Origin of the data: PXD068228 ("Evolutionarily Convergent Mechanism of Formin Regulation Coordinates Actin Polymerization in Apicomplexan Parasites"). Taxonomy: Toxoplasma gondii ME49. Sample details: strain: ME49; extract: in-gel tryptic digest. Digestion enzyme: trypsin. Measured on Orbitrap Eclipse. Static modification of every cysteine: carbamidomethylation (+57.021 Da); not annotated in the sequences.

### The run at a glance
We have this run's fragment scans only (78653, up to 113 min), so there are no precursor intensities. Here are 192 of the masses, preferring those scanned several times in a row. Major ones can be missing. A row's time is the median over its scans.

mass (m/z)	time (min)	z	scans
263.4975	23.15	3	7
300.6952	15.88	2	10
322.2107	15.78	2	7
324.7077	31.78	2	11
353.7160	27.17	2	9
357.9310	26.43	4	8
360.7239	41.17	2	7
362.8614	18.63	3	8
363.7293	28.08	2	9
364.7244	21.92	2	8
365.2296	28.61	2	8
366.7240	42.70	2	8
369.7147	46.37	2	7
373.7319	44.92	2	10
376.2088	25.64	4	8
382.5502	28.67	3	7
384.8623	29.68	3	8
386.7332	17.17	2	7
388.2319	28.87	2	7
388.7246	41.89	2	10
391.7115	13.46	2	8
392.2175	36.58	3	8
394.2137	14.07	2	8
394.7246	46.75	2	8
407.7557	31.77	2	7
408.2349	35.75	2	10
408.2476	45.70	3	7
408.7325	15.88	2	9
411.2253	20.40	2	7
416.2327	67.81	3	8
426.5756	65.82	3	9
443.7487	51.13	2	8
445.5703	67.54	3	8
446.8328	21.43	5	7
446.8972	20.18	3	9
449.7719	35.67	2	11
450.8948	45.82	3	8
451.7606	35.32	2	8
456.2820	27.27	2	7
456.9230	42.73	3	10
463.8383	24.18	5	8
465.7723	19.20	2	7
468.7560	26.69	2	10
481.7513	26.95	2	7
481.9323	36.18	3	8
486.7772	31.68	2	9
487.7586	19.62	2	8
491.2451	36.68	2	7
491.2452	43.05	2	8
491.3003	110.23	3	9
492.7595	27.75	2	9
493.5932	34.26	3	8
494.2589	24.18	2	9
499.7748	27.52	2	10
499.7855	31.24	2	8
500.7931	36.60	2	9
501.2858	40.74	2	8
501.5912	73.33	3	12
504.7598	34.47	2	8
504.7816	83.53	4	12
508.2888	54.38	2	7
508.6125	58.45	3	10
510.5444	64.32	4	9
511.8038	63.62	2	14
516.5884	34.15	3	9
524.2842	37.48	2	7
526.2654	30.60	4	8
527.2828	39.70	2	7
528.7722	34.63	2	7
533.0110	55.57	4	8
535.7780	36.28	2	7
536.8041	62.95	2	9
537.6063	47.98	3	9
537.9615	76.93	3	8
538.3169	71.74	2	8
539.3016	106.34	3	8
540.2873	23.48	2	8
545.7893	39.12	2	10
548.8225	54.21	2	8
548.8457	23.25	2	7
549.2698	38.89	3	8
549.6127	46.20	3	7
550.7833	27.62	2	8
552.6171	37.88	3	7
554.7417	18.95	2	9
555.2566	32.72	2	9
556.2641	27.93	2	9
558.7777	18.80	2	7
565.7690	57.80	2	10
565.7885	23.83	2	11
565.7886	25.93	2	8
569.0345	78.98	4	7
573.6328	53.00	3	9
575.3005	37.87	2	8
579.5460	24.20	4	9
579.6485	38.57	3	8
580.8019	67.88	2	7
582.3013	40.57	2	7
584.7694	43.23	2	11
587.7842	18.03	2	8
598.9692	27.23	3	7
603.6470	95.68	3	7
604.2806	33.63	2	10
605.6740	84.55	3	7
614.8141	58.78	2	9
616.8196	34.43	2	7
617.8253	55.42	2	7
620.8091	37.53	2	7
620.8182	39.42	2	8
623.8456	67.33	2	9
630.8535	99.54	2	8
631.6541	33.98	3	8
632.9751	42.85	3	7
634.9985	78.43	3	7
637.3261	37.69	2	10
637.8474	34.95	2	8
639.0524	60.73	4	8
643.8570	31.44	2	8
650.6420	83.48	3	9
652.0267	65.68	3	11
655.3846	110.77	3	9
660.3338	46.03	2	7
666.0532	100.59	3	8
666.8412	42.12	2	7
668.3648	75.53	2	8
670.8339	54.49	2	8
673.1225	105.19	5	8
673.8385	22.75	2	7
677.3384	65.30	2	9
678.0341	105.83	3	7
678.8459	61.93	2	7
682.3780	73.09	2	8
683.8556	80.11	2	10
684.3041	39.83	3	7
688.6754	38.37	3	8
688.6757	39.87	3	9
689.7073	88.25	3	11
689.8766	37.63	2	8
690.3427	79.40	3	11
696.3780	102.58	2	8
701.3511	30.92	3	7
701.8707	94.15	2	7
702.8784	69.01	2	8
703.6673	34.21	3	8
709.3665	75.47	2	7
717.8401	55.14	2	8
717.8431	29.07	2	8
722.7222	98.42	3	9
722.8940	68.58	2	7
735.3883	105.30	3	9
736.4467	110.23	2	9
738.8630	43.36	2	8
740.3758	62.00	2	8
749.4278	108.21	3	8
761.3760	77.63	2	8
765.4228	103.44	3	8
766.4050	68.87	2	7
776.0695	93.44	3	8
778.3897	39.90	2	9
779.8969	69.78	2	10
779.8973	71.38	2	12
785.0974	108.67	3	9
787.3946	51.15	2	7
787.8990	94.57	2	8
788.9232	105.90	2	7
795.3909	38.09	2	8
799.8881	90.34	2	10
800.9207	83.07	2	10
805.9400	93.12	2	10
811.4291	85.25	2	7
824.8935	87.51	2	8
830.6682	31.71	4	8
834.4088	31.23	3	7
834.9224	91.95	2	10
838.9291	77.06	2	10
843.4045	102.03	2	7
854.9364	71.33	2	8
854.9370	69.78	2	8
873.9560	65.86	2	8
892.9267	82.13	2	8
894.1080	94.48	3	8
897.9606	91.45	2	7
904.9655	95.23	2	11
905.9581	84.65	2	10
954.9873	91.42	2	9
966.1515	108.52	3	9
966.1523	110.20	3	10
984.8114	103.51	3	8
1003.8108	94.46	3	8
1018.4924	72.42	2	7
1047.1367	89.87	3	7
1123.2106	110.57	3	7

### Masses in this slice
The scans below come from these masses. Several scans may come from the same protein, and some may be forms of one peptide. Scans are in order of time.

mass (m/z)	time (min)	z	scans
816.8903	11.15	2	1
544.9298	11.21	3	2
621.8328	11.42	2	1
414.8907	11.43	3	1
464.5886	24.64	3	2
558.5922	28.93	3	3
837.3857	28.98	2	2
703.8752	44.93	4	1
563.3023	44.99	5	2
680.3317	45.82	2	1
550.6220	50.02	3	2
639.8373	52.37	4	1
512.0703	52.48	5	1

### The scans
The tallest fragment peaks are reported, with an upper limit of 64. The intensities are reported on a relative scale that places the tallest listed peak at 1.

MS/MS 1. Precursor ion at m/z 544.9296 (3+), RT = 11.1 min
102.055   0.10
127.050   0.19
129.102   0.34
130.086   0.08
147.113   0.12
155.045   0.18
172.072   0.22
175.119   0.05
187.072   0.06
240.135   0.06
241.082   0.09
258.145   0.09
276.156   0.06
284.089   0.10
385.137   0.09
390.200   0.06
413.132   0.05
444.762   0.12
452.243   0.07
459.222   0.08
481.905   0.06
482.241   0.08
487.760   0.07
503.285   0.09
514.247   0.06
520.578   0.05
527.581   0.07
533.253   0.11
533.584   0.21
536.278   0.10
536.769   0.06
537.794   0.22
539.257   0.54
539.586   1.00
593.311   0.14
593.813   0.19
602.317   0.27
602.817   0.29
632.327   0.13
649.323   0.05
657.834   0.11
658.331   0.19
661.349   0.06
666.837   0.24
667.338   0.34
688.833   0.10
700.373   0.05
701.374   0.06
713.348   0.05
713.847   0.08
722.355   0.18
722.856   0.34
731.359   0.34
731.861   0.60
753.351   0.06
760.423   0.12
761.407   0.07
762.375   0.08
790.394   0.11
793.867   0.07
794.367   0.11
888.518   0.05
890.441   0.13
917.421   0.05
Possible identities:
#1 GNEEEGEKKELNEK, 0.99
From: Regulator of chromosome condensation RCC1 (TGME49_213900, A0A125YSM6)
Explained peaks:
102.055   0.10 imm(E)
127.050   0.19 unknown
129.102   0.34 y1-H2O
130.086   0.08 y1-NH3
147.113   0.12 y1
155.045   0.18 b2-NH3
172.072   0.22 b2
175.119   0.05 unknown
187.072   0.06 internal EG
240.135   0.06 unknown
241.082   0.09 unknown
258.145   0.09 y2-H2O
276.156   0.06 y2
284.089   0.10 b3-NH3
385.137   0.09 unknown
390.200   0.06 y3
413.132   0.05 b4-NH3
444.762   0.12 y7++
452.243   0.07 unknown
459.222   0.08 unknown
481.905   0.06 unknown
482.241   0.08 unknown
487.760   0.07 unknown
503.285   0.09 y4
514.247   0.06 unknown
520.578   0.05 unknown
527.581   0.07 unknown
533.253   0.11 unknown
533.584   0.21 unknown
536.278   0.10 unknown
536.769   0.06 unknown
537.794   0.22 y9++
539.257   0.54 parent-NH3+++
539.586   1.00 parent-NH3+++ iso1
593.311   0.14 y10-H2O++
593.813   0.19 y10-H2O++ iso1
602.317   0.27 y10++
602.817   0.29 y10++ iso1
632.327   0.13 y5
649.323   0.05 unknown
657.834   0.11 y11-H2O++
658.331   0.19 y11-NH3++
661.349   0.06 unknown
666.837   0.24 y11++
667.338   0.34 y11++ iso1
688.833   0.10 unknown
700.373   0.05 unknown
701.374   0.06 unknown
713.348   0.05 unknown
713.847   0.08 unknown
722.355   0.18 y12-H2O++
722.856   0.34 unknown
731.359   0.34 y12++
731.861   0.60 y12++ iso1
753.351   0.06 unknown
760.423   0.12 y6
761.407   0.07 unknown
762.375   0.08 unknown
790.394   0.11 unknown
793.867   0.07 unknown
794.367   0.11 unknown
888.518   0.05 y7
890.441   0.13 unknown
917.421   0.05 unknown

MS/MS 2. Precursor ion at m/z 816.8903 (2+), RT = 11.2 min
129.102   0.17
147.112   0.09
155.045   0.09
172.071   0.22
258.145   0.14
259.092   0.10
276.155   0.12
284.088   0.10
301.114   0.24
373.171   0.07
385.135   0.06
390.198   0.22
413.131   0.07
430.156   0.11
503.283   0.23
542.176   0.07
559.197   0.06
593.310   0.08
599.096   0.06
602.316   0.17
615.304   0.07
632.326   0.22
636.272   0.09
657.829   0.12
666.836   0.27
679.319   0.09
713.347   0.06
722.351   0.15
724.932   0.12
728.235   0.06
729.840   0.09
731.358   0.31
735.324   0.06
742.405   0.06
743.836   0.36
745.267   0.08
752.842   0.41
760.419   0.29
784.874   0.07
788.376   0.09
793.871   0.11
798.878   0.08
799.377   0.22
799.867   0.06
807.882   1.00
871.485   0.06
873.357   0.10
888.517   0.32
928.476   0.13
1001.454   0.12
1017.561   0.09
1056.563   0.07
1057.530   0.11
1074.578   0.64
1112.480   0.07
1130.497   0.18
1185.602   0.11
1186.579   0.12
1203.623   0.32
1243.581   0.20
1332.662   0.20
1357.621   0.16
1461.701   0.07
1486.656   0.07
Same neutral mass as scan 1, at another charge and at about the same time. Shared peaks include scan 1's y3, y4, y5, y6, y7, y10++, y11++ and y12++.
Possible identities:
#1 GNEEEGEKKELNEK, 0.99
From: Regulator of chromosome condensation RCC1 (TGME49_213900, A0A125YSM6)
Explained peaks:
129.102   0.17 y1-H2O
147.112   0.09 y1
155.045   0.09 b2-NH3
172.071   0.22 b2
258.145   0.14 y2-H2O
259.092   0.10 internal EE
276.155   0.12 y2
284.088   0.10 b3-NH3
301.114   0.24 b3
373.171   0.07 y3-NH3
385.135   0.06 unknown
390.198   0.22 y3
413.131   0.07 b4-NH3
430.156   0.11 b4
503.283   0.23 y4
542.176   0.07 b5-NH3
559.197   0.06 b5
593.310   0.08 y10-H2O++
599.096   0.06 unknown
602.316   0.17 y10++
615.304   0.07 y5-NH3
632.326   0.22 y5
636.272   0.09 unknown
657.829   0.12 y11-H2O++
666.836   0.27 y11++
679.319   0.09 b12++
713.347   0.06 unknown
722.351   0.15 y12-H2O++
724.932   0.12 unknown
728.235   0.06 b7-NH3
729.840   0.09 unknown
731.358   0.31 y12++
735.324   0.06 b13-NH3++
742.405   0.06 y6-H2O
743.836   0.36 b13++
745.267   0.08 b7
752.842   0.41 unknown
760.419   0.29 y6
784.874   0.07 unknown
788.376   0.09 y13++
793.871   0.11 unknown
798.878   0.08 unknown
799.377   0.22 unknown
799.867   0.06 unknown
807.882   1.00 parent-H2O++
871.485   0.06 y7-NH3
873.357   0.10 b8
888.517   0.32 y7
928.476   0.13 unknown
1001.454   0.12 b9
1017.561   0.09 y8
1056.563   0.07 y9-H2O
1057.530   0.11 unknown
1074.578   0.64 y9
1112.480   0.07 b10-H2O
1130.497   0.18 b10
1185.602   0.11 y10-H2O
1186.579   0.12 unknown
1203.623   0.32 y10
1243.581   0.20 b11
1332.662   0.20 y11
1357.621   0.16 b12
1461.701   0.07 y12
1486.656   0.07 b13

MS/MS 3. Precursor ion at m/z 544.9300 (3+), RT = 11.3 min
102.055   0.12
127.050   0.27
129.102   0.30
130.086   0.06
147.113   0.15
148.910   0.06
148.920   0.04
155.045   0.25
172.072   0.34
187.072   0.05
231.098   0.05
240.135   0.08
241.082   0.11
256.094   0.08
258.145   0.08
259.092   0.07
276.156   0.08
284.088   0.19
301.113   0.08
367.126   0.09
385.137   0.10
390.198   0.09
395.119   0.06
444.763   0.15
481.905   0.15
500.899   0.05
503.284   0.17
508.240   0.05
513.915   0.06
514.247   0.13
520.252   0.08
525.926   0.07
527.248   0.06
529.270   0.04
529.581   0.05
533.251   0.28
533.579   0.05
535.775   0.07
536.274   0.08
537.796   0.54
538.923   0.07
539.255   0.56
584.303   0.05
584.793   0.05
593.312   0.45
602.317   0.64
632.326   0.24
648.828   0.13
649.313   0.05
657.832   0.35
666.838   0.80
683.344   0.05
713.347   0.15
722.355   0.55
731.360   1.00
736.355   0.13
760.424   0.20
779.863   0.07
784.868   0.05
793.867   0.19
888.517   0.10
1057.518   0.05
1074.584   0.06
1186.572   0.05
Same precursor as scan 1 and at about the same time. The peaks in common include that scan's y5, y6, y7, y7++, y9++, y10++, y11++ and y12++.
Possible identities:
#1 GNEEEGEKKELNEK, 0.99
From: Regulator of chromosome condensation RCC1 (TGME49_213900, A0A125YSM6)
Explained peaks:
102.055   0.12 imm(E)
127.050   0.27 unknown
129.102   0.30 y1-H2O
130.086   0.06 y1-NH3
147.113   0.15 y1
148.910   0.06 unknown
148.920   0.04 unknown
155.045   0.25 b2-NH3
172.072   0.34 b2
187.072   0.05 internal EG
231.098   0.05 internal EE-CO
240.135   0.08 unknown
241.082   0.11 internal EE-H2O
256.094   0.08 unknown
258.145   0.08 y2-H2O
259.092   0.07 internal EE
276.156   0.08 y2
284.088   0.19 b3-NH3
301.113   0.08 b3
367.126   0.09 unknown
385.137   0.10 unknown
390.198   0.09 y3
395.119   0.06 unknown
444.763   0.15 y7++
481.905   0.15 unknown
500.899   0.05 unknown
503.284   0.17 y4
508.240   0.05 unknown
513.915   0.06 unknown
514.247   0.13 unknown
520.252   0.08 unknown
525.926   0.07 y13+++
527.248   0.06 unknown
529.270   0.04 unknown
529.581   0.05 unknown
533.251   0.28 unknown
533.579   0.05 unknown
535.775   0.07 unknown
536.274   0.08 unknown
537.796   0.54 y9++
538.923   0.07 parent-H2O+++
539.255   0.56 parent-NH3+++
584.303   0.05 unknown
584.793   0.05 unknown
593.312   0.45 y10-H2O++
602.317   0.64 y10++
632.326   0.24 y5
648.828   0.13 unknown
649.313   0.05 unknown
657.832   0.35 y11-H2O++
666.838   0.80 y11++
683.344   0.05 unknown
713.347   0.15 unknown
722.355   0.55 y12-H2O++
731.360   1.00 y12++
736.355   0.13 unknown
760.424   0.20 y6
779.863   0.07 y13-NH3++
784.868   0.05 unknown
793.867   0.19 unknown
888.517   0.10 y7
1057.518   0.05 unknown
1074.584   0.06 y9
1186.572   0.05 unknown

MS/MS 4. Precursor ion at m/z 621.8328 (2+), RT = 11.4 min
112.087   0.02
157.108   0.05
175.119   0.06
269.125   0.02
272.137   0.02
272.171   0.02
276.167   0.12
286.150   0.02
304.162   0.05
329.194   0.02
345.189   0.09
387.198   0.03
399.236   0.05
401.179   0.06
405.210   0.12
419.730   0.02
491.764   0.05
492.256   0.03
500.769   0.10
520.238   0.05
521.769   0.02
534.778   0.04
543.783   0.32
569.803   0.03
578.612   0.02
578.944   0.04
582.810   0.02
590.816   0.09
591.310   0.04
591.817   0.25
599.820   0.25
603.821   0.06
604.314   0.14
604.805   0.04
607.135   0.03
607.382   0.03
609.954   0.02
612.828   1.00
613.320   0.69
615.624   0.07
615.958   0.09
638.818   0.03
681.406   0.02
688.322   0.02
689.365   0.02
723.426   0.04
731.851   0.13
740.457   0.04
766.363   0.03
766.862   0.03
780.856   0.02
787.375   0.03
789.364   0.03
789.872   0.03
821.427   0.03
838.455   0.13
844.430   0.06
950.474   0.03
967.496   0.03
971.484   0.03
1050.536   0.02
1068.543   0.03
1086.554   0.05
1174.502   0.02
Possible identities:
#1 LERPARDETR, 0.99
From: Regulator of chromosome condensation RCC1 (TGME49_213900, A0A125YSM6)
Explained peaks:
112.087   0.02 imm(R-NH3)
157.108   0.05 y1-H2O
175.119   0.06 y1
269.125   0.02 unknown
272.137   0.02 internal RD
272.171   0.02 unknown
276.167   0.12 y2
286.150   0.02 internal ER
304.162   0.05 unknown
329.194   0.02 unknown
345.189   0.09 unknown
387.198   0.03 y3-H2O
399.236   0.05 b3
401.179   0.06 internal RDE
405.210   0.12 y3
419.730   0.02 b7++
491.764   0.05 y8-H2O++
492.256   0.03 y8-NH3++
500.769   0.10 y8++
520.238   0.05 y4
521.769   0.02 unknown
534.778   0.04 b9++
543.783   0.32 unknown
569.803   0.03 unknown
578.612   0.02 unknown
578.944   0.04 unknown
582.810   0.02 unknown
590.816   0.09 unknown
591.310   0.04 unknown
591.817   0.25 unknown
599.820   0.25 unknown
603.821   0.06 unknown
604.314   0.14 unknown
604.805   0.04 unknown
607.135   0.03 unknown
607.382   0.03 unknown
609.954   0.02 unknown
612.828   1.00 parent-H2O++
613.320   0.69 parent-NH3++
615.624   0.07 unknown
615.958   0.09 unknown
638.818   0.03 unknown
681.406   0.02 unknown
688.322   0.02 unknown
689.365   0.02 unknown
723.426   0.04 b6
731.851   0.13 unknown
740.457   0.04 unknown
766.363   0.03 unknown
766.862   0.03 unknown
780.856   0.02 unknown
787.375   0.03 unknown
789.364   0.03 unknown
789.872   0.03 unknown
821.427   0.03 b7-NH3
838.455   0.13 b7
844.430   0.06 y7
950.474   0.03 b8-NH3
967.496   0.03 b8
971.484   0.03 unknown
1050.536   0.02 b9-H2O
1068.543   0.03 b9
1086.554   0.05 unknown
1174.502   0.02 unknown

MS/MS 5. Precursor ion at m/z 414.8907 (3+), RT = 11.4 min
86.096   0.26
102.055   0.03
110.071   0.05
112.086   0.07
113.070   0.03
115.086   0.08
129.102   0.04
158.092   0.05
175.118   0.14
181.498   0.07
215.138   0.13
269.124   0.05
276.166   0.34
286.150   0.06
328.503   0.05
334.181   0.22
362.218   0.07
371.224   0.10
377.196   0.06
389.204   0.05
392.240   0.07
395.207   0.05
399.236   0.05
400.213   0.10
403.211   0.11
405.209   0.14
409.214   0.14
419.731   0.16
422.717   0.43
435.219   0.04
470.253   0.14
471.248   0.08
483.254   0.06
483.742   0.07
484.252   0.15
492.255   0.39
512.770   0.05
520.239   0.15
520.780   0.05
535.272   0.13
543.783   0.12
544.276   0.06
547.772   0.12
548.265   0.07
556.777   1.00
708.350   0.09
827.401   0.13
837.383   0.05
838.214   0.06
Same neutral mass as scan 4, in a different charge state and at about the same time. The peaks in common include scan 4's b3, b7++, y1, y2, y3 and y4.
Possible identities:
#1 LERPARDETR, 0.99
From: Regulator of chromosome condensation RCC1 (TGME49_213900, A0A125YSM6)
Explained peaks:
86.096   0.26 imm(L/I)
102.055   0.03 imm(E)
110.071   0.05 unknown
112.086   0.07 imm(R-NH3)
113.070   0.03 unknown
115.086   0.08 unknown
129.102   0.04 unknown
158.092   0.05 y1-NH3
175.118   0.14 y1
181.498   0.07 unknown
215.138   0.13 a2
269.124   0.05 unknown
276.166   0.34 y2
286.150   0.06 internal ER
328.503   0.05 unknown
334.181   0.22 y8+++
362.218   0.07 b6++
371.224   0.10 unknown
377.196   0.06 y9+++
389.204   0.05 unknown
392.240   0.07 unknown
395.207   0.05 unknown
399.236   0.05 b3
400.213   0.10 unknown
403.211   0.11 unknown
405.209   0.14 y3
409.214   0.14 parent-NH3+++
419.731   0.16 b7++
422.717   0.43 y7++
435.219   0.04 unknown
470.253   0.14 unknown
471.248   0.08 unknown
483.254   0.06 unknown
483.742   0.07 unknown
484.252   0.15 b8++
492.255   0.39 y8-NH3++
512.770   0.05 unknown
520.239   0.15 y4
520.780   0.05 unknown
535.272   0.13 unknown
543.783   0.12 unknown
544.276   0.06 unknown
547.772   0.12 unknown
548.265   0.07 unknown
556.777   1.00 y9-NH3++
708.350   0.09 unknown
827.401   0.13 y7-NH3
837.383   0.05 unknown
838.214   0.06 unknown

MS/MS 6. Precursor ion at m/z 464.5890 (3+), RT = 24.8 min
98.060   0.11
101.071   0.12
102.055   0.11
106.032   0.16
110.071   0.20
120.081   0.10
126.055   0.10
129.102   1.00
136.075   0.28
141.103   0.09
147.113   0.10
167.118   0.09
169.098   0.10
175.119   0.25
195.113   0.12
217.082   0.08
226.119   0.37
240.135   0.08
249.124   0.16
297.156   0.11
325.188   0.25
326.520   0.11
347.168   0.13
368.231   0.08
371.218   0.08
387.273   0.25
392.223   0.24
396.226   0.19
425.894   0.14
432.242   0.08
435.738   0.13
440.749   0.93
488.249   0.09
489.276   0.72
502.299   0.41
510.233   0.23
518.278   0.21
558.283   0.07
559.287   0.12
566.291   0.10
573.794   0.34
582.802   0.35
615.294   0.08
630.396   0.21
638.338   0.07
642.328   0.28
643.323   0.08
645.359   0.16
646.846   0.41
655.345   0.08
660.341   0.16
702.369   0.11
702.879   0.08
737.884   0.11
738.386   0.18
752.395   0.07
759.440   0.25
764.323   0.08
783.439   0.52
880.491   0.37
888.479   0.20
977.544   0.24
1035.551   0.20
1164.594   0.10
Possible identities:
#1 VKEFEEKDVIR, 0.99
From: Regulator of chromosome condensation RCC1 (TGME49_213900, A0A125YSM6)
Explained peaks:
98.060   0.11 unknown
101.071   0.12 unknown
102.055   0.11 imm(E)
106.032   0.16 unknown
110.071   0.20 unknown
120.081   0.10 imm(F)
126.055   0.10 unknown
129.102   1.00 unknown
136.075   0.28 unknown
141.103   0.09 unknown
147.113   0.10 unknown
167.118   0.09 unknown
169.098   0.10 unknown
175.119   0.25 y1
195.113   0.12 unknown
217.082   0.08 unknown
226.119   0.37 unknown
240.135   0.08 unknown
249.124   0.16 unknown
297.156   0.11 unknown
325.188   0.25 unknown
326.520   0.11 unknown
347.168   0.13 unknown
368.231   0.08 unknown
371.218   0.08 y6-H2O++
387.273   0.25 y3
392.223   0.24 unknown
396.226   0.19 unknown
425.894   0.14 unknown
432.242   0.08 unknown
435.738   0.13 y7-H2O++
440.749   0.93 unknown
488.249   0.09 unknown
489.276   0.72 unknown
502.299   0.41 y4
510.233   0.23 unknown
518.278   0.21 y8++
558.283   0.07 unknown
559.287   0.12 unknown
566.291   0.10 unknown
573.794   0.34 y9-H2O++
582.802   0.35 y9++
615.294   0.08 unknown
630.396   0.21 y5
638.338   0.07 y10-NH3++
642.328   0.28 unknown
643.323   0.08 unknown
645.359   0.16 unknown
646.846   0.41 y10++
655.345   0.08 unknown
660.341   0.16 unknown
702.369   0.11 unknown
702.879   0.08 unknown
737.884   0.11 unknown
738.386   0.18 unknown
752.395   0.07 unknown
759.440   0.25 y6
764.323   0.08 unknown
783.439   0.52 unknown
880.491   0.37 unknown
888.479   0.20 y7
977.544   0.24 unknown
1035.551   0.20 y8
1164.594   0.10 y9

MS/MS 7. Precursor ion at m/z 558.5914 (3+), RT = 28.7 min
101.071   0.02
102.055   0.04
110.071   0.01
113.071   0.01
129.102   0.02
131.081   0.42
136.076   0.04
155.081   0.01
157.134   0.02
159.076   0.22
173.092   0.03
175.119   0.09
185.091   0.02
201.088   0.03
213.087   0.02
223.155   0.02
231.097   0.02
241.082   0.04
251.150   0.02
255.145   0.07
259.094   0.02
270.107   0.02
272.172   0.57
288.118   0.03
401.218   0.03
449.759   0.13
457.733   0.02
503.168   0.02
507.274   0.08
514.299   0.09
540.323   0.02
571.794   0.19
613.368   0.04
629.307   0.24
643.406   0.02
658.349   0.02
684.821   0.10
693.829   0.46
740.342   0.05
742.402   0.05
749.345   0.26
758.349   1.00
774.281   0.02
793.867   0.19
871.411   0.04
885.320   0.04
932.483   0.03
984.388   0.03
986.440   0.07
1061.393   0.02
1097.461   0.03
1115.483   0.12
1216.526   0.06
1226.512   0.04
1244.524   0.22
Possible identities:
#1 SAEEDEDREVLEPR, 0.99
From: Regulator of chromosome condensation RCC1 (TGME49_213900, A0A125YSM6)
Explained peaks:
101.071   0.02 unknown
102.055   0.04 imm(E)
110.071   0.01 unknown
113.071   0.01 unknown
129.102   0.02 unknown
131.081   0.42 a2
136.076   0.04 unknown
155.081   0.01 unknown
157.134   0.02 unknown
159.076   0.22 b2
173.092   0.03 internal AE-CO
175.119   0.09 y1
185.091   0.02 unknown
201.088   0.03 internal AE
213.087   0.02 unknown
223.155   0.02 unknown
231.097   0.02 internal EE-CO
241.082   0.04 internal EE-H2O
251.150   0.02 unknown
255.145   0.07 y2-NH3
259.094   0.02 internal EE
270.107   0.02 b3-H2O
272.172   0.57 y2
288.118   0.03 b3
401.218   0.03 y3
449.759   0.13 y7++
457.733   0.02 unknown
503.168   0.02 unknown
507.274   0.08 y8++
514.299   0.09 y4
540.323   0.02 unknown
571.794   0.19 y9++
613.368   0.04 y5
629.307   0.24 y10++
643.406   0.02 unknown
658.349   0.02 unknown
684.821   0.10 y11-H2O++
693.829   0.46 y11++
740.342   0.05 unknown
742.402   0.05 y6
749.345   0.26 y12-H2O++
758.349   1.00 y12++
774.281   0.02 unknown
793.867   0.19 y13++
871.411   0.04 unknown
885.320   0.04 unknown
932.483   0.03 unknown
984.388   0.03 unknown
986.440   0.07 unknown
1061.393   0.02 b9
1097.461   0.03 unknown
1115.483   0.12 unknown
1216.526   0.06 unknown
1226.512   0.04 unknown
1244.524   0.22 unknown

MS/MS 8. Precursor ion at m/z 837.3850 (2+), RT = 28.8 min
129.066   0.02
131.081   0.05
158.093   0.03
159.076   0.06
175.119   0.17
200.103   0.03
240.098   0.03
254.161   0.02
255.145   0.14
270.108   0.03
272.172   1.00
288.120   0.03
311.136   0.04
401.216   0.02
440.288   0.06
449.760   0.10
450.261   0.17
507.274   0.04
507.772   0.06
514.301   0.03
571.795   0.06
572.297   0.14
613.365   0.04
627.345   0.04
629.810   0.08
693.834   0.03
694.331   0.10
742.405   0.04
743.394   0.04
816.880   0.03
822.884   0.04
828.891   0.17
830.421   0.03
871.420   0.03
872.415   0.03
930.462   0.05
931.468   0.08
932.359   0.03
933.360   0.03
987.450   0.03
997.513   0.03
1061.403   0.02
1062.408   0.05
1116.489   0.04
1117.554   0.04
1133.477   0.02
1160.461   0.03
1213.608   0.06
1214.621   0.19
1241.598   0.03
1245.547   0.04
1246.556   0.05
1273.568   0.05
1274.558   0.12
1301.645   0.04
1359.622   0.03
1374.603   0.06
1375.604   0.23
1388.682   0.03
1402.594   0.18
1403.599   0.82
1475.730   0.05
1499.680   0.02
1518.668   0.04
Same neutral mass as scan 7, at another charge and at about the same time. Shared peaks include that scan's y3, y4, y5, y6, y7++, y8++, y9++ and y11++.
Possible identities:
#1 SAEEDEDREVLEPR, 0.99
From: Regulator of chromosome condensation RCC1 (TGME49_213900, A0A125YSM6)
Explained peaks:
129.066   0.02 unknown
131.081   0.05 a2
158.093   0.03 y1-NH3
159.076   0.06 b2
175.119   0.17 y1
200.103   0.03 unknown
240.098   0.03 unknown
254.161   0.02 y2-H2O
255.145   0.14 y2-NH3
270.108   0.03 b3-H2O
272.172   1.00 y2
288.120   0.03 b3
311.136   0.04 unknown
401.216   0.02 y3
440.288   0.06 unknown
449.760   0.10 y7++
450.261   0.17 unknown
507.274   0.04 y8++
507.772   0.06 unknown
514.301   0.03 y4
571.795   0.06 y9++
572.297   0.14 unknown
613.365   0.04 y5
627.345   0.04 unknown
629.810   0.08 unknown
693.834   0.03 y11++
694.331   0.10 unknown
742.405   0.04 y6
743.394   0.04 unknown
816.880   0.03 unknown
822.884   0.04 unknown
828.891   0.17 unknown
830.421   0.03 unknown
871.420   0.03 unknown
872.415   0.03 unknown
930.462   0.05 unknown
931.468   0.08 unknown
932.359   0.03 b8
933.360   0.03 b8 iso1
987.450   0.03 unknown
997.513   0.03 unknown
1061.403   0.02 b9
1062.408   0.05 unknown
1116.489   0.04 unknown
1117.554   0.04 unknown
1133.477   0.02 unknown
1160.461   0.03 b10
1213.608   0.06 unknown
1214.621   0.19 unknown
1241.598   0.03 unknown
1245.547   0.04 unknown
1246.556   0.05 unknown
1273.568   0.05 b11
1274.558   0.12 unknown
1301.645   0.04 unknown
1359.622   0.03 unknown
1374.603   0.06 a12
1375.604   0.23 unknown
1388.682   0.03 unknown
1402.594   0.18 b12
1403.599   0.82 unknown
1475.730   0.05 unknown
1499.680   0.02 unknown
1518.668   0.04 unknown

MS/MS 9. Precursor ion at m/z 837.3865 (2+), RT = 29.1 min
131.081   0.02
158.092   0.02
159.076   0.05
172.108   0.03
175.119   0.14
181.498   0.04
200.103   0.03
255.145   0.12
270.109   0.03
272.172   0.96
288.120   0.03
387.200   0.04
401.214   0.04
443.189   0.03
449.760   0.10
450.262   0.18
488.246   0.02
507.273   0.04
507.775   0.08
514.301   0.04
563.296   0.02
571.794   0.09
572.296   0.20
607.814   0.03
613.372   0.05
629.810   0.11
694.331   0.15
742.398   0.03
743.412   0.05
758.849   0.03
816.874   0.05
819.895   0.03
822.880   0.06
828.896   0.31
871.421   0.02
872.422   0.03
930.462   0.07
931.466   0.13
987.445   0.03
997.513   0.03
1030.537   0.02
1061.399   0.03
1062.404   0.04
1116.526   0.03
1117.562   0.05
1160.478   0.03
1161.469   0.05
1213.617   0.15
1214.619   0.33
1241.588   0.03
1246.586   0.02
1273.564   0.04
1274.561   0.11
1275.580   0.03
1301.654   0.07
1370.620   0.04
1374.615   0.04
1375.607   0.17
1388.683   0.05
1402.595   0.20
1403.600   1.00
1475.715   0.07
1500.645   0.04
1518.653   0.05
Same precursor as scan 8 and at about the same time. Recurring here: scan 8's y1, y2, y3, y4, y5, y7++, y8++ and y9++.
Possible identities:
#1 SAEEDEDREVLEPR, 0.99
From: Regulator of chromosome condensation RCC1 (TGME49_213900, A0A125YSM6)
Explained peaks:
131.081   0.02 a2
158.092   0.02 y1-NH3
159.076   0.05 b2
172.108   0.03 unknown
175.119   0.14 y1
181.498   0.04 unknown
200.103   0.03 unknown
255.145   0.12 y2-NH3
270.109   0.03 b3-H2O
272.172   0.96 y2
288.120   0.03 b3
387.200   0.04 unknown
401.214   0.04 y3
443.189   0.03 unknown
449.760   0.10 y7++
450.262   0.18 unknown
488.246   0.02 unknown
507.273   0.04 y8++
507.775   0.08 unknown
514.301   0.04 y4
563.296   0.02 unknown
571.794   0.09 y9++
572.296   0.20 unknown
607.814   0.03 unknown
613.372   0.05 y5
629.810   0.11 unknown
694.331   0.15 unknown
742.398   0.03 unknown
743.412   0.05 unknown
758.849   0.03 unknown
816.874   0.05 unknown
819.895   0.03 unknown
822.880   0.06 unknown
828.896   0.31 unknown
871.421   0.02 unknown
872.422   0.03 unknown
930.462   0.07 unknown
931.466   0.13 unknown
987.445   0.03 unknown
997.513   0.03 unknown
1030.537   0.02 unknown
1061.399   0.03 b9
1062.404   0.04 unknown
1116.526   0.03 unknown
1117.562   0.05 unknown
1160.478   0.03 b10
1161.469   0.05 unknown
1213.617   0.15 unknown
1214.619   0.33 unknown
1241.588   0.03 unknown
1246.586   0.02 unknown
1273.564   0.04 b11
1274.561   0.11 unknown
1275.580   0.03 unknown
1301.654   0.07 unknown
1370.620   0.04 unknown
1374.615   0.04 unknown
1375.607   0.17 unknown
1388.683   0.05 unknown
1402.595   0.20 b12
1403.600   1.00 unknown
1475.715   0.07 unknown
1500.645   0.04 unknown
1518.653   0.05 unknown

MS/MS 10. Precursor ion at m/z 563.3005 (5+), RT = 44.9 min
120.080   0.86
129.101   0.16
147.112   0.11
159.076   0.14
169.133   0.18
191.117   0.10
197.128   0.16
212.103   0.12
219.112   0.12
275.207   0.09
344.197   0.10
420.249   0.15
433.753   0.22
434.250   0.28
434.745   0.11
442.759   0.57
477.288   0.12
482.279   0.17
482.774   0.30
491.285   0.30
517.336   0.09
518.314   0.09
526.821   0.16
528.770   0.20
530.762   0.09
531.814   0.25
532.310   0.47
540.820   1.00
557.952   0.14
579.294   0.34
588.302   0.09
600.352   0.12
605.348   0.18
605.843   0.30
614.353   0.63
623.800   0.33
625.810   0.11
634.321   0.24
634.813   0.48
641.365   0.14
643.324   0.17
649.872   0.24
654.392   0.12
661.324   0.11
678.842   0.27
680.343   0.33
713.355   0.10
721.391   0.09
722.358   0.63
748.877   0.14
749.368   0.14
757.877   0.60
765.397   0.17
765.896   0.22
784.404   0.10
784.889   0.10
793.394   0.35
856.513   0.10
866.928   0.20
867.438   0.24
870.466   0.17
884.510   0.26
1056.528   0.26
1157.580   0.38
Possible identities:
#1 QKRPAGFVPVFAASAQTGESEHELKK, 0.99
From: Regulator of chromosome condensation RCC1 (TGME49_213900, A0A125YSM6)
Explained peaks:
120.080   0.86 b2-H2O++
129.101   0.16 y1-H2O
147.112   0.11 y1
159.076   0.14 internal AS
169.133   0.18 internal VP-CO
191.117   0.10 internal FA-CO
197.128   0.16 internal VP
212.103   0.12 unknown
219.112   0.12 internal FA
275.207   0.09 y2
344.197   0.10 internal FVP
420.249   0.15 unknown
433.753   0.22 b8-H2O++
434.250   0.28 b8-NH3++
434.745   0.11 unknown
442.759   0.57 b8++
477.288   0.12 unknown
482.279   0.17 b9-H2O++
482.774   0.30 b9-NH3++
491.285   0.30 b9++
517.336   0.09 y4
518.314   0.09 unknown
526.821   0.16 unknown
528.770   0.20 y9++
530.762   0.09 unknown
531.814   0.25 b10-H2O++
532.310   0.47 b10-NH3++
540.820   1.00 b10++
557.952   0.14 unknown
579.294   0.34 y10++
588.302   0.09 unknown
600.352   0.12 unknown
605.348   0.18 b11-H2O++
605.843   0.30 b11-NH3++
614.353   0.63 b11++
623.800   0.33 unknown
625.810   0.11 unknown
634.321   0.24 y11-H2O++
634.813   0.48 y11-NH3++
641.365   0.14 b12-NH3++
643.324   0.17 y11++
649.872   0.24 b12++
654.392   0.12 y5
661.324   0.11 unknown
678.842   0.27 y12++
680.343   0.33 unknown
713.355   0.10 y13-H2O++
721.391   0.09 unknown
722.358   0.63 y13++
748.877   0.14 y14-H2O++
749.368   0.14 y14-NH3++
757.877   0.60 y14++
765.397   0.17 unknown
765.896   0.22 unknown
784.404   0.10 unknown
784.889   0.10 unknown
793.394   0.35 y15++
856.513   0.10 a8
866.928   0.20 y16++
867.438   0.24 unknown
870.466   0.17 y7
884.510   0.26 b8
1056.528   0.26 y9
1157.580   0.38 y10

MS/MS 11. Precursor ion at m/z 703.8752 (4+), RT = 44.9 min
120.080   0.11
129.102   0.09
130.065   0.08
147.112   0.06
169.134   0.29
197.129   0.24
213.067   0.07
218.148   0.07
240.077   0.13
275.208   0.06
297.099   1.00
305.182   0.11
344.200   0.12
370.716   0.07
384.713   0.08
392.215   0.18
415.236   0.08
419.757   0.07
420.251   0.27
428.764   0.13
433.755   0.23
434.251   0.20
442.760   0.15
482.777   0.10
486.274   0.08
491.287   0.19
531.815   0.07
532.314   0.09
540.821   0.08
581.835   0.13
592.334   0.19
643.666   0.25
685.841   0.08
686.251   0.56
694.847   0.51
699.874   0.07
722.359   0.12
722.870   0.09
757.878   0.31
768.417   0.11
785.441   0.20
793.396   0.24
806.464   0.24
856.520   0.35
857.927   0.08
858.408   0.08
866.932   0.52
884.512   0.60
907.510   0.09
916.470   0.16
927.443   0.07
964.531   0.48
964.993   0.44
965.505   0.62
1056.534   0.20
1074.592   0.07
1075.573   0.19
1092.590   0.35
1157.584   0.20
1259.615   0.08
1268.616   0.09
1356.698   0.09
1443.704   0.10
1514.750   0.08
The same neutral mass as scan 10, in a different charge state and at about the same time. Shared peaks include scan 10's y1, y2, y9, y10, y13++, y14++, y15++ and y16++.
Possible identities:
#1 QKRPAGFVPVFAASAQTGESEHELKK, 0.99
From: Regulator of chromosome condensation RCC1 (TGME49_213900, A0A125YSM6)
Explained peaks:
120.080   0.11 b2-H2O++
129.102   0.09 y1-H2O
130.065   0.08 unknown
147.112   0.06 y1
169.134   0.29 internal VP-CO
197.129   0.24 internal VP
213.067   0.07 unknown
218.148   0.07 unknown
240.077   0.13 unknown
275.208   0.06 y2
297.099   1.00 unknown
305.182   0.11 unknown
344.200   0.12 internal FVP
370.716   0.07 unknown
384.713   0.08 b7-NH3++
392.215   0.18 unknown
415.236   0.08 internal PVFA
419.757   0.07 unknown
420.251   0.27 unknown
428.764   0.13 unknown
433.755   0.23 b8-H2O++
434.251   0.20 b8-NH3++
442.760   0.15 b8++
482.777   0.10 b9-NH3++
486.274   0.08 b14+++
491.287   0.19 b9++
531.815   0.07 b10-H2O++
532.314   0.09 unknown
540.821   0.08 b10++
581.835   0.13 unknown
592.334   0.19 unknown
643.666   0.25 y18+++
685.841   0.08 unknown
686.251   0.56 unknown
694.847   0.51 unknown
699.874   0.07 unknown
722.359   0.12 y13++
722.870   0.09 unknown
757.878   0.31 y14++
768.417   0.11 b7-NH3
785.441   0.20 b7
793.396   0.24 y15++
806.464   0.24 unknown
856.520   0.35 a8
857.927   0.08 y16-H2O++
858.408   0.08 unknown
866.932   0.52 y16++
884.512   0.60 b8
907.510   0.09 unknown
916.470   0.16 y17++
927.443   0.07 unknown
964.531   0.48 b9-NH3
964.993   0.44 y18++
965.505   0.62 unknown
1056.534   0.20 y9
1074.592   0.07 unknown
1075.573   0.19 unknown
1092.590   0.35 unknown
1157.584   0.20 y10
1259.615   0.08 unknown
1268.616   0.09 y11-NH3
1356.698   0.09 unknown
1443.704   0.10 y13
1514.750   0.08 y14

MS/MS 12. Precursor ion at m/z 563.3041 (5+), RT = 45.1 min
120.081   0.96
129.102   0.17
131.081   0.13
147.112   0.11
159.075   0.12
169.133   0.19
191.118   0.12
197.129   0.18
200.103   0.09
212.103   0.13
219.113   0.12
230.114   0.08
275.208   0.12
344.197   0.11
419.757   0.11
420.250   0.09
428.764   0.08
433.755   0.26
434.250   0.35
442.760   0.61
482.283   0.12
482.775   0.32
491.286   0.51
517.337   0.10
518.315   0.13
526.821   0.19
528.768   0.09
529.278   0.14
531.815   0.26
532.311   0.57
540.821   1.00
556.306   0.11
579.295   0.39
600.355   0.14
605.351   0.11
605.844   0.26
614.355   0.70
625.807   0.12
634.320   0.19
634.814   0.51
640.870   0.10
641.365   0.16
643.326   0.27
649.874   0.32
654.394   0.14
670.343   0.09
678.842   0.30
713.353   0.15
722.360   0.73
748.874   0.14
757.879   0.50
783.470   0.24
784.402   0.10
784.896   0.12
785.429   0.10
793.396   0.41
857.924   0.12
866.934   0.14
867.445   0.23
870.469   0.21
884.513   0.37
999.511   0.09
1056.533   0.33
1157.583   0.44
The same neutral mass as scan 11, in a different charge state and at about the same time. Shared peaks include that scan's y1, y2, y9, y10, y13++, y14++, y15++ and y16++.
Possible identities:
#1 QKRPAGFVPVFAASAQTGESEHELKK, 0.90
From: Regulator of chromosome condensation RCC1 (TGME49_213900, A0A125YSM6)
Explained peaks:
120.081   0.96 b2-H2O++
129.102   0.17 y1-H2O
131.081   0.13 internal AS-CO
147.112   0.11 y1
159.075   0.12 internal AS
169.133   0.19 internal VP-CO
191.118   0.12 internal FA-CO
197.129   0.18 internal VP
200.103   0.09 internal AQ
212.103   0.13 internal QT-H2O
219.113   0.12 internal FA
230.114   0.08 internal QT
275.208   0.12 y2
344.197   0.11 internal FVP
419.757   0.11 unknown
420.250   0.09 unknown
428.764   0.08 unknown
433.755   0.26 b8-H2O++
434.250   0.35 b8-NH3++
442.760   0.61 b8++
482.283   0.12 b9-H2O++
482.775   0.32 b9-NH3++
491.286   0.51 b9++
517.337   0.10 y4
518.315   0.13 unknown
526.821   0.19 unknown
528.768   0.09 y9++
529.278   0.14 unknown
531.815   0.26 b10-H2O++
532.311   0.57 b10-NH3++
540.821   1.00 b10++
556.306   0.11 unknown
579.295   0.39 y10++
600.355   0.14 unknown
605.351   0.11 b11-H2O++
605.844   0.26 b11-NH3++
614.355   0.70 b11++
625.807   0.12 unknown
634.320   0.19 y11-H2O++
634.814   0.51 y11-NH3++
640.870   0.10 b12-H2O++
641.365   0.16 b12-NH3++
643.326   0.27 y11++
649.874   0.32 b12++
654.394   0.14 y5
670.343   0.09 unknown
678.842   0.30 y12++
713.353   0.15 y13-H2O++
722.360   0.73 y13++
748.874   0.14 y14-H2O++
757.879   0.50 y14++
783.470   0.24 unknown
784.402   0.10 unknown
784.896   0.12 unknown
785.429   0.10 unknown
793.396   0.41 y15++
857.924   0.12 y16-H2O++
866.934   0.14 y16++
867.445   0.23 unknown
870.469   0.21 y7
884.513   0.37 b8
999.511   0.09 y8
1056.533   0.33 y9
1157.583   0.44 y10

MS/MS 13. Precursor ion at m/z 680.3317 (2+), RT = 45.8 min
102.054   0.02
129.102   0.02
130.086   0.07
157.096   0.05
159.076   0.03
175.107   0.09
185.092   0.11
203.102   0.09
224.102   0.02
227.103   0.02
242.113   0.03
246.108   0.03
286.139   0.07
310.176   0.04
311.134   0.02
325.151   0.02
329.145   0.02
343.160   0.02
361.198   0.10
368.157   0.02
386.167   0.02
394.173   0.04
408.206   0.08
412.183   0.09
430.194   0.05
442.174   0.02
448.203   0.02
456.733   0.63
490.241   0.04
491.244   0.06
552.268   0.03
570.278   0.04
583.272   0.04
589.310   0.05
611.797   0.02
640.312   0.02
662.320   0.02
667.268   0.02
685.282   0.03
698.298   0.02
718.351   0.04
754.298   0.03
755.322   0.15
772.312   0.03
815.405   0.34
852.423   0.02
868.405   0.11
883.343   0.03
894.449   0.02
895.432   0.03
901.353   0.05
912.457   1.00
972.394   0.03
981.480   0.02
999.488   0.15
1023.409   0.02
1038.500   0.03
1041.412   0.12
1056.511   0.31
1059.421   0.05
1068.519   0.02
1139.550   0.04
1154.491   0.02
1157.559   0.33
Possible identities:
#1 TTTGSPPEVEWR, 0.99
From: Regulator of chromosome condensation RCC1 (TGME49_213900, A0A125YSM6)
Explained peaks:
102.054   0.02 imm(E)
129.102   0.02 unknown
130.086   0.07 unknown
157.096   0.05 unknown
159.076   0.03 internal TG
175.107   0.09 a2
185.092   0.11 b2-H2O
203.102   0.09 b2
224.102   0.02 internal GSP-H2O
227.103   0.02 internal PE
242.113   0.03 internal GSP
246.108   0.03 internal TGS
286.139   0.07 b3-H2O
310.176   0.04 unknown
311.134   0.02 unknown
325.151   0.02 unknown
329.145   0.02 unknown
343.160   0.02 b4-H2O
361.198   0.10 y2
368.157   0.02 unknown
386.167   0.02 unknown
394.173   0.04 unknown
408.206   0.08 y6++
412.183   0.09 unknown
430.194   0.05 b5-H2O
442.174   0.02 unknown
448.203   0.02 b5
456.733   0.63 y7++
490.241   0.04 y3
491.244   0.06 y8-H2O++
552.268   0.03 internal PPEVE
570.278   0.04 y10-H2O++
583.272   0.04 unknown
589.310   0.05 y4
611.797   0.02 unknown
640.312   0.02 unknown
662.320   0.02 unknown
667.268   0.02 unknown
685.282   0.03 unknown
698.298   0.02 unknown
718.351   0.04 y5
754.298   0.03 unknown
755.322   0.15 unknown
772.312   0.03 unknown
815.405   0.34 y6
852.423   0.02 unknown
868.405   0.11 unknown
883.343   0.03 unknown
894.449   0.02 y7-H2O
895.432   0.03 y7-NH3
901.353   0.05 unknown
912.457   1.00 y7
972.394   0.03 unknown
981.480   0.02 y8-H2O
999.488   0.15 y8
1023.409   0.02 unknown
1038.500   0.03 y9-H2O
1041.412   0.12 unknown
1056.511   0.31 y9
1059.421   0.05 unknown
1068.519   0.02 unknown
1139.550   0.04 y10-H2O
1154.491   0.02 unknown
1157.559   0.33 y10

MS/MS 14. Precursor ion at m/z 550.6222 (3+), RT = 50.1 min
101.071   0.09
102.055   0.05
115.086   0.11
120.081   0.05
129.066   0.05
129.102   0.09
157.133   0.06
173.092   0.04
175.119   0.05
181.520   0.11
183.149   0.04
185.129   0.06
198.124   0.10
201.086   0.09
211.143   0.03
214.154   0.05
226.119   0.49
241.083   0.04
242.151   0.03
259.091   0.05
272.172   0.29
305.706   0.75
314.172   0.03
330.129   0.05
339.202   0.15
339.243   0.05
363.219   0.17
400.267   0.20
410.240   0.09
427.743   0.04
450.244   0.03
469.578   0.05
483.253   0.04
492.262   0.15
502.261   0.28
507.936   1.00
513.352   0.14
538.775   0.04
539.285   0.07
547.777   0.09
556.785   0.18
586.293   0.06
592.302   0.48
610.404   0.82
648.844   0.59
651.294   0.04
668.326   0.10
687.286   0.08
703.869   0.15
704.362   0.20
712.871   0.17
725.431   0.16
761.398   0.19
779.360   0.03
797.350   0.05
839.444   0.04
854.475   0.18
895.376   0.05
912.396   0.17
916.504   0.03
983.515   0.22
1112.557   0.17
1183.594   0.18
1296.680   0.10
Possible identities:
#1 GAPQLAEEEDPLKPR, 0.99
From: Regulator of chromosome condensation RCC1 (TGME49_213900, A0A125YSM6)
Explained peaks:
101.071   0.09 a2
102.055   0.05 imm(E)
115.086   0.11 unknown
120.081   0.05 unknown
129.066   0.05 b2
129.102   0.09 unknown
157.133   0.06 internal LA-CO
173.092   0.04 internal AE-CO
175.119   0.05 y1
181.520   0.11 unknown
183.149   0.04 internal PL-CO
185.129   0.06 internal LA
198.124   0.10 a3
201.086   0.09 internal AE
211.143   0.03 internal PL
214.154   0.05 internal QL-CO
226.119   0.49 b3
241.083   0.04 internal EE-H2O
242.151   0.03 internal QL
259.091   0.05 internal EE
272.172   0.29 y2
305.706   0.75 y5++
314.172   0.03 internal LAE
330.129   0.05 internal AEE
339.202   0.15 internal PQL
339.243   0.05 unknown
363.219   0.17 y6++
400.267   0.20 y3
410.240   0.09 internal APQL
427.743   0.04 y7++
450.244   0.03 unknown
469.578   0.05 unknown
483.253   0.04 y8-H2O++
492.262   0.15 y8++
502.261   0.28 unknown
507.936   1.00 y13+++
513.352   0.14 y4
538.775   0.04 unknown
539.285   0.07 internal PQLAE
547.777   0.09 y9-H2O++
556.785   0.18 y9++
586.293   0.06 unknown
592.302   0.48 y10++
610.404   0.82 y5
648.844   0.59 y11++
651.294   0.04 unknown
668.326   0.10 internal PQLAEE
687.286   0.08 unknown
703.869   0.15 y12-H2O++
704.362   0.20 y12-NH3++
712.871   0.17 y12++
725.431   0.16 y6
761.398   0.19 y13++
779.360   0.03 b8-NH3
797.350   0.05 unknown
839.444   0.04 unknown
854.475   0.18 y7
895.376   0.05 unknown
912.396   0.17 unknown
916.504   0.03 unknown
983.515   0.22 y8
1112.557   0.17 y9
1183.594   0.18 y10
1296.680   0.10 y11

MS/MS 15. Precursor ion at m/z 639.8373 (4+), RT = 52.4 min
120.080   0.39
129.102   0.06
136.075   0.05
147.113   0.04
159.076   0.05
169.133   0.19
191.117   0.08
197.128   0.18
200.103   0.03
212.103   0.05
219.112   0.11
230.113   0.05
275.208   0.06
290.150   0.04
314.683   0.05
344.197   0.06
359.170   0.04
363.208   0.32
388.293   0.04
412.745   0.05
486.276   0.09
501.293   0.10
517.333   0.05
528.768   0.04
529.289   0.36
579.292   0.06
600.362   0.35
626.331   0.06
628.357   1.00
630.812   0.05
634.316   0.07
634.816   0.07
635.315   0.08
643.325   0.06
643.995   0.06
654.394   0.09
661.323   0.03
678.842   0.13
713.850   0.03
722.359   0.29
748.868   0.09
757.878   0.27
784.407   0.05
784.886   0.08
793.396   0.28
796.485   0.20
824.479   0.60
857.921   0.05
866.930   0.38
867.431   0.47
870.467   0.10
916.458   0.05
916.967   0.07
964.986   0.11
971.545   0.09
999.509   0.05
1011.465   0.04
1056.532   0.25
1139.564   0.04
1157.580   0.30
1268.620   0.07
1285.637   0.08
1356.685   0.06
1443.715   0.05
Against scan 10, this peptide measures about 256.15 Da lighter. Recurring here: scan 10's y10, y10++, y11++, y12++, y13++, y14++, y15++ and y16++. Shifted by that mass, divided by the ion's charge: that scan's b8 to 628.357 (b6 here), b8++ to 314.683 (b6++ here), b9++ to 363.208 (b7++ here), b10++ to 412.745 (b8++ here), b11++ to 486.276 (b9++ here).
Possible identities:
#1 RPAGFVPVFAASAQTGESEHELKK, 0.99
From: Regulator of chromosome condensation RCC1 (TGME49_213900, A0A125YSM6)
Explained peaks:
120.080   0.39 imm(F)
129.102   0.06 y1-H2O
136.075   0.05 unknown
147.113   0.04 y1
159.076   0.05 internal AS
169.133   0.19 internal VP-CO
191.117   0.08 internal FA-CO
197.128   0.18 internal VP
200.103   0.03 internal AQ
212.103   0.05 internal QT-H2O
219.112   0.11 internal FA
230.113   0.05 internal QT
275.208   0.06 y2
290.150   0.04 internal FAA
314.683   0.05 b6++
344.197   0.06 internal FVP
359.170   0.04 unknown
363.208   0.32 b7++
388.293   0.04 y3
412.745   0.05 b8++
486.276   0.09 b9++
501.293   0.10 a5
517.333   0.05 y4
528.768   0.04 y9++
529.289   0.36 b5
579.292   0.06 y10++
600.362   0.35 a6
626.331   0.06 unknown
628.357   1.00 b6
630.812   0.05 unknown
634.316   0.07 y11-H2O++
634.816   0.07 y11-NH3++
635.315   0.08 y11-NH3++ iso1
643.325   0.06 y11++
643.995   0.06 unknown
654.394   0.09 y5
661.323   0.03 unknown
678.842   0.13 y12++
713.850   0.03 y13-NH3++
722.359   0.29 y13++
748.868   0.09 y14-H2O++
757.878   0.27 y14++
784.407   0.05 unknown
784.886   0.08 y15-NH3++
793.396   0.28 y15++
796.485   0.20 a8
824.479   0.60 b8
857.921   0.05 y16-H2O++
866.930   0.38 y16++
867.431   0.47 y16++ iso1
870.467   0.10 y7
916.458   0.05 y17++
916.967   0.07 y17++ iso1
964.986   0.11 y18++
971.545   0.09 b9
999.509   0.05 y8
1011.465   0.04 unknown
1056.532   0.25 y9
1139.564   0.04 y10-H2O
1157.580   0.30 y10
1268.620   0.07 y11-NH3
1285.637   0.08 y11
1356.685   0.06 y12
1443.715   0.05 y13

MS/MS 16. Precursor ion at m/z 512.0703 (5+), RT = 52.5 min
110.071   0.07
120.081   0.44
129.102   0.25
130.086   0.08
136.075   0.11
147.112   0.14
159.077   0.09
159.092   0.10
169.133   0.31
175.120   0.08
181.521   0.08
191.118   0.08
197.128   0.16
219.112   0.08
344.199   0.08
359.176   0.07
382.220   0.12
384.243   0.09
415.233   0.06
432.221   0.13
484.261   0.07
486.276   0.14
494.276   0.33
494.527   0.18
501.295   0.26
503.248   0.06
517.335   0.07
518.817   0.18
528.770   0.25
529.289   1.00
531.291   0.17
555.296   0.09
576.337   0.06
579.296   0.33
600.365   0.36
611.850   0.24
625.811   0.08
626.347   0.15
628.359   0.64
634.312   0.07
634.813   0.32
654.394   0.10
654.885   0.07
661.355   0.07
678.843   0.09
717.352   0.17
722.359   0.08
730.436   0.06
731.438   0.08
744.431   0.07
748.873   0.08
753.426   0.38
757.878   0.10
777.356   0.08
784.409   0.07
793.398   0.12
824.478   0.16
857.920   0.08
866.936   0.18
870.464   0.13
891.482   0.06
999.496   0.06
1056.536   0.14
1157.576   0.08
Same neutral mass as scan 15, in a different charge state and at about the same time. Recurring here: that scan's y9++, y10, y10++, y12++, y13++, y14++, y15++ and y16++.
Possible identities:
#1 RPAGFVPVFAASAQTGESEHELKK, 0.99
From: Regulator of chromosome condensation RCC1 (TGME49_213900, A0A125YSM6)
Explained peaks:
110.071   0.07 imm(H)
120.081   0.44 imm(F)
129.102   0.25 y1-H2O
130.086   0.08 y1-NH3
136.075   0.11 unknown
147.112   0.14 y1
159.077   0.09 internal AS
159.092   0.10 unknown
169.133   0.31 internal VP-CO
175.120   0.08 unknown
181.521   0.08 unknown
191.118   0.08 internal FA-CO
197.128   0.16 internal VP
219.112   0.08 internal FA
344.199   0.08 internal FVP
359.176   0.07 unknown
382.220   0.12 b4
384.243   0.09 unknown
415.233   0.06 internal PVFA
432.221   0.13 unknown
484.261   0.07 unknown
486.276   0.14 b9++
494.276   0.33 unknown
494.527   0.18 unknown
501.295   0.26 a5
503.248   0.06 unknown
517.335   0.07 y4
518.817   0.18 unknown
528.770   0.25 y9++
529.289   1.00 b5
531.291   0.17 unknown
555.296   0.09 unknown
576.337   0.06 unknown
579.296   0.33 y10++
600.365   0.36 a6
611.850   0.24 unknown
625.811   0.08 unknown
626.347   0.15 unknown
628.359   0.64 b6
634.312   0.07 y11-H2O++
634.813   0.32 y11-NH3++
654.394   0.10 y5
654.885   0.07 unknown
661.355   0.07 unknown
678.843   0.09 y12++
717.352   0.17 unknown
722.359   0.08 y13++
730.436   0.06 unknown
731.438   0.08 unknown
744.431   0.07 unknown
748.873   0.08 y14-H2O++
753.426   0.38 unknown
757.878   0.10 y14++
777.356   0.08 unknown
784.409   0.07 unknown
793.398   0.12 y15++
824.478   0.16 b8
857.920   0.08 y16-H2O++
866.936   0.18 y16++
870.464   0.13 y7
891.482   0.06 unknown
999.496   0.06 unknown
1056.536   0.14 y9
1157.576   0.08 y10

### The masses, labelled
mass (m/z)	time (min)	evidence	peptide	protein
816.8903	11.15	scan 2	GNEEEGEKKELNEK	Regulator of chromosome condensation RCC1 (A0A125YSM6)
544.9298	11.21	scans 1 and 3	GNEEEGEKKELNEK	Regulator of chromosome condensation RCC1 (A0A125YSM6)
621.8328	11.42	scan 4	LERPARDETR	Regulator of chromosome condensation RCC1 (A0A125YSM6)
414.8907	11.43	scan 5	LERPARDETR	Regulator of chromosome condensation RCC1 (A0A125YSM6)
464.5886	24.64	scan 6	VKEFEEKDVIR	Regulator of chromosome condensation RCC1 (A0A125YSM6)
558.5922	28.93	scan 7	SAEEDEDREVLEPR	Regulator of chromosome condensation RCC1 (A0A125YSM6)
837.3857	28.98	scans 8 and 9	SAEEDEDREVLEPR	Regulator of chromosome condensation RCC1 (A0A125YSM6)
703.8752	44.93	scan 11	QKRPAGFVPVFAASAQTGESEHELKK	Regulator of chromosome condensation RCC1 (A0A125YSM6)
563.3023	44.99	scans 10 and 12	QKRPAGFVPVFAASAQTGESEHELKK	Regulator of chromosome condensation RCC1 (A0A125YSM6)
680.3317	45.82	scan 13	TTTGSPPEVEWR	Regulator of chromosome condensation RCC1 (A0A125YSM6)
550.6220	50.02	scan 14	GAPQLAEEEDPLKPR	Regulator of chromosome condensation RCC1 (A0A125YSM6)
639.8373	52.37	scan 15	RPAGFVPVFAASAQTGESEHELKK	Regulator of chromosome condensation RCC1 (A0A125YSM6)
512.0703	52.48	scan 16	RPAGFVPVFAASAQTGESEHELKK	Regulator of chromosome condensation RCC1 (A0A125YSM6)

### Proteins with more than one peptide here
- Scans 1, 2, 3, 4, 5, 6, 7, 8, 9, 10, 11, 12, 13, 14, 15 and 16: 8 peptides of Regulator of chromosome condensation RCC1 (TGME49_213900, A0A125YSM6). These scans cover residues 49-77, 90-101, 245-270, 333-342, 364-377 and 379-389 of its 1155 residues.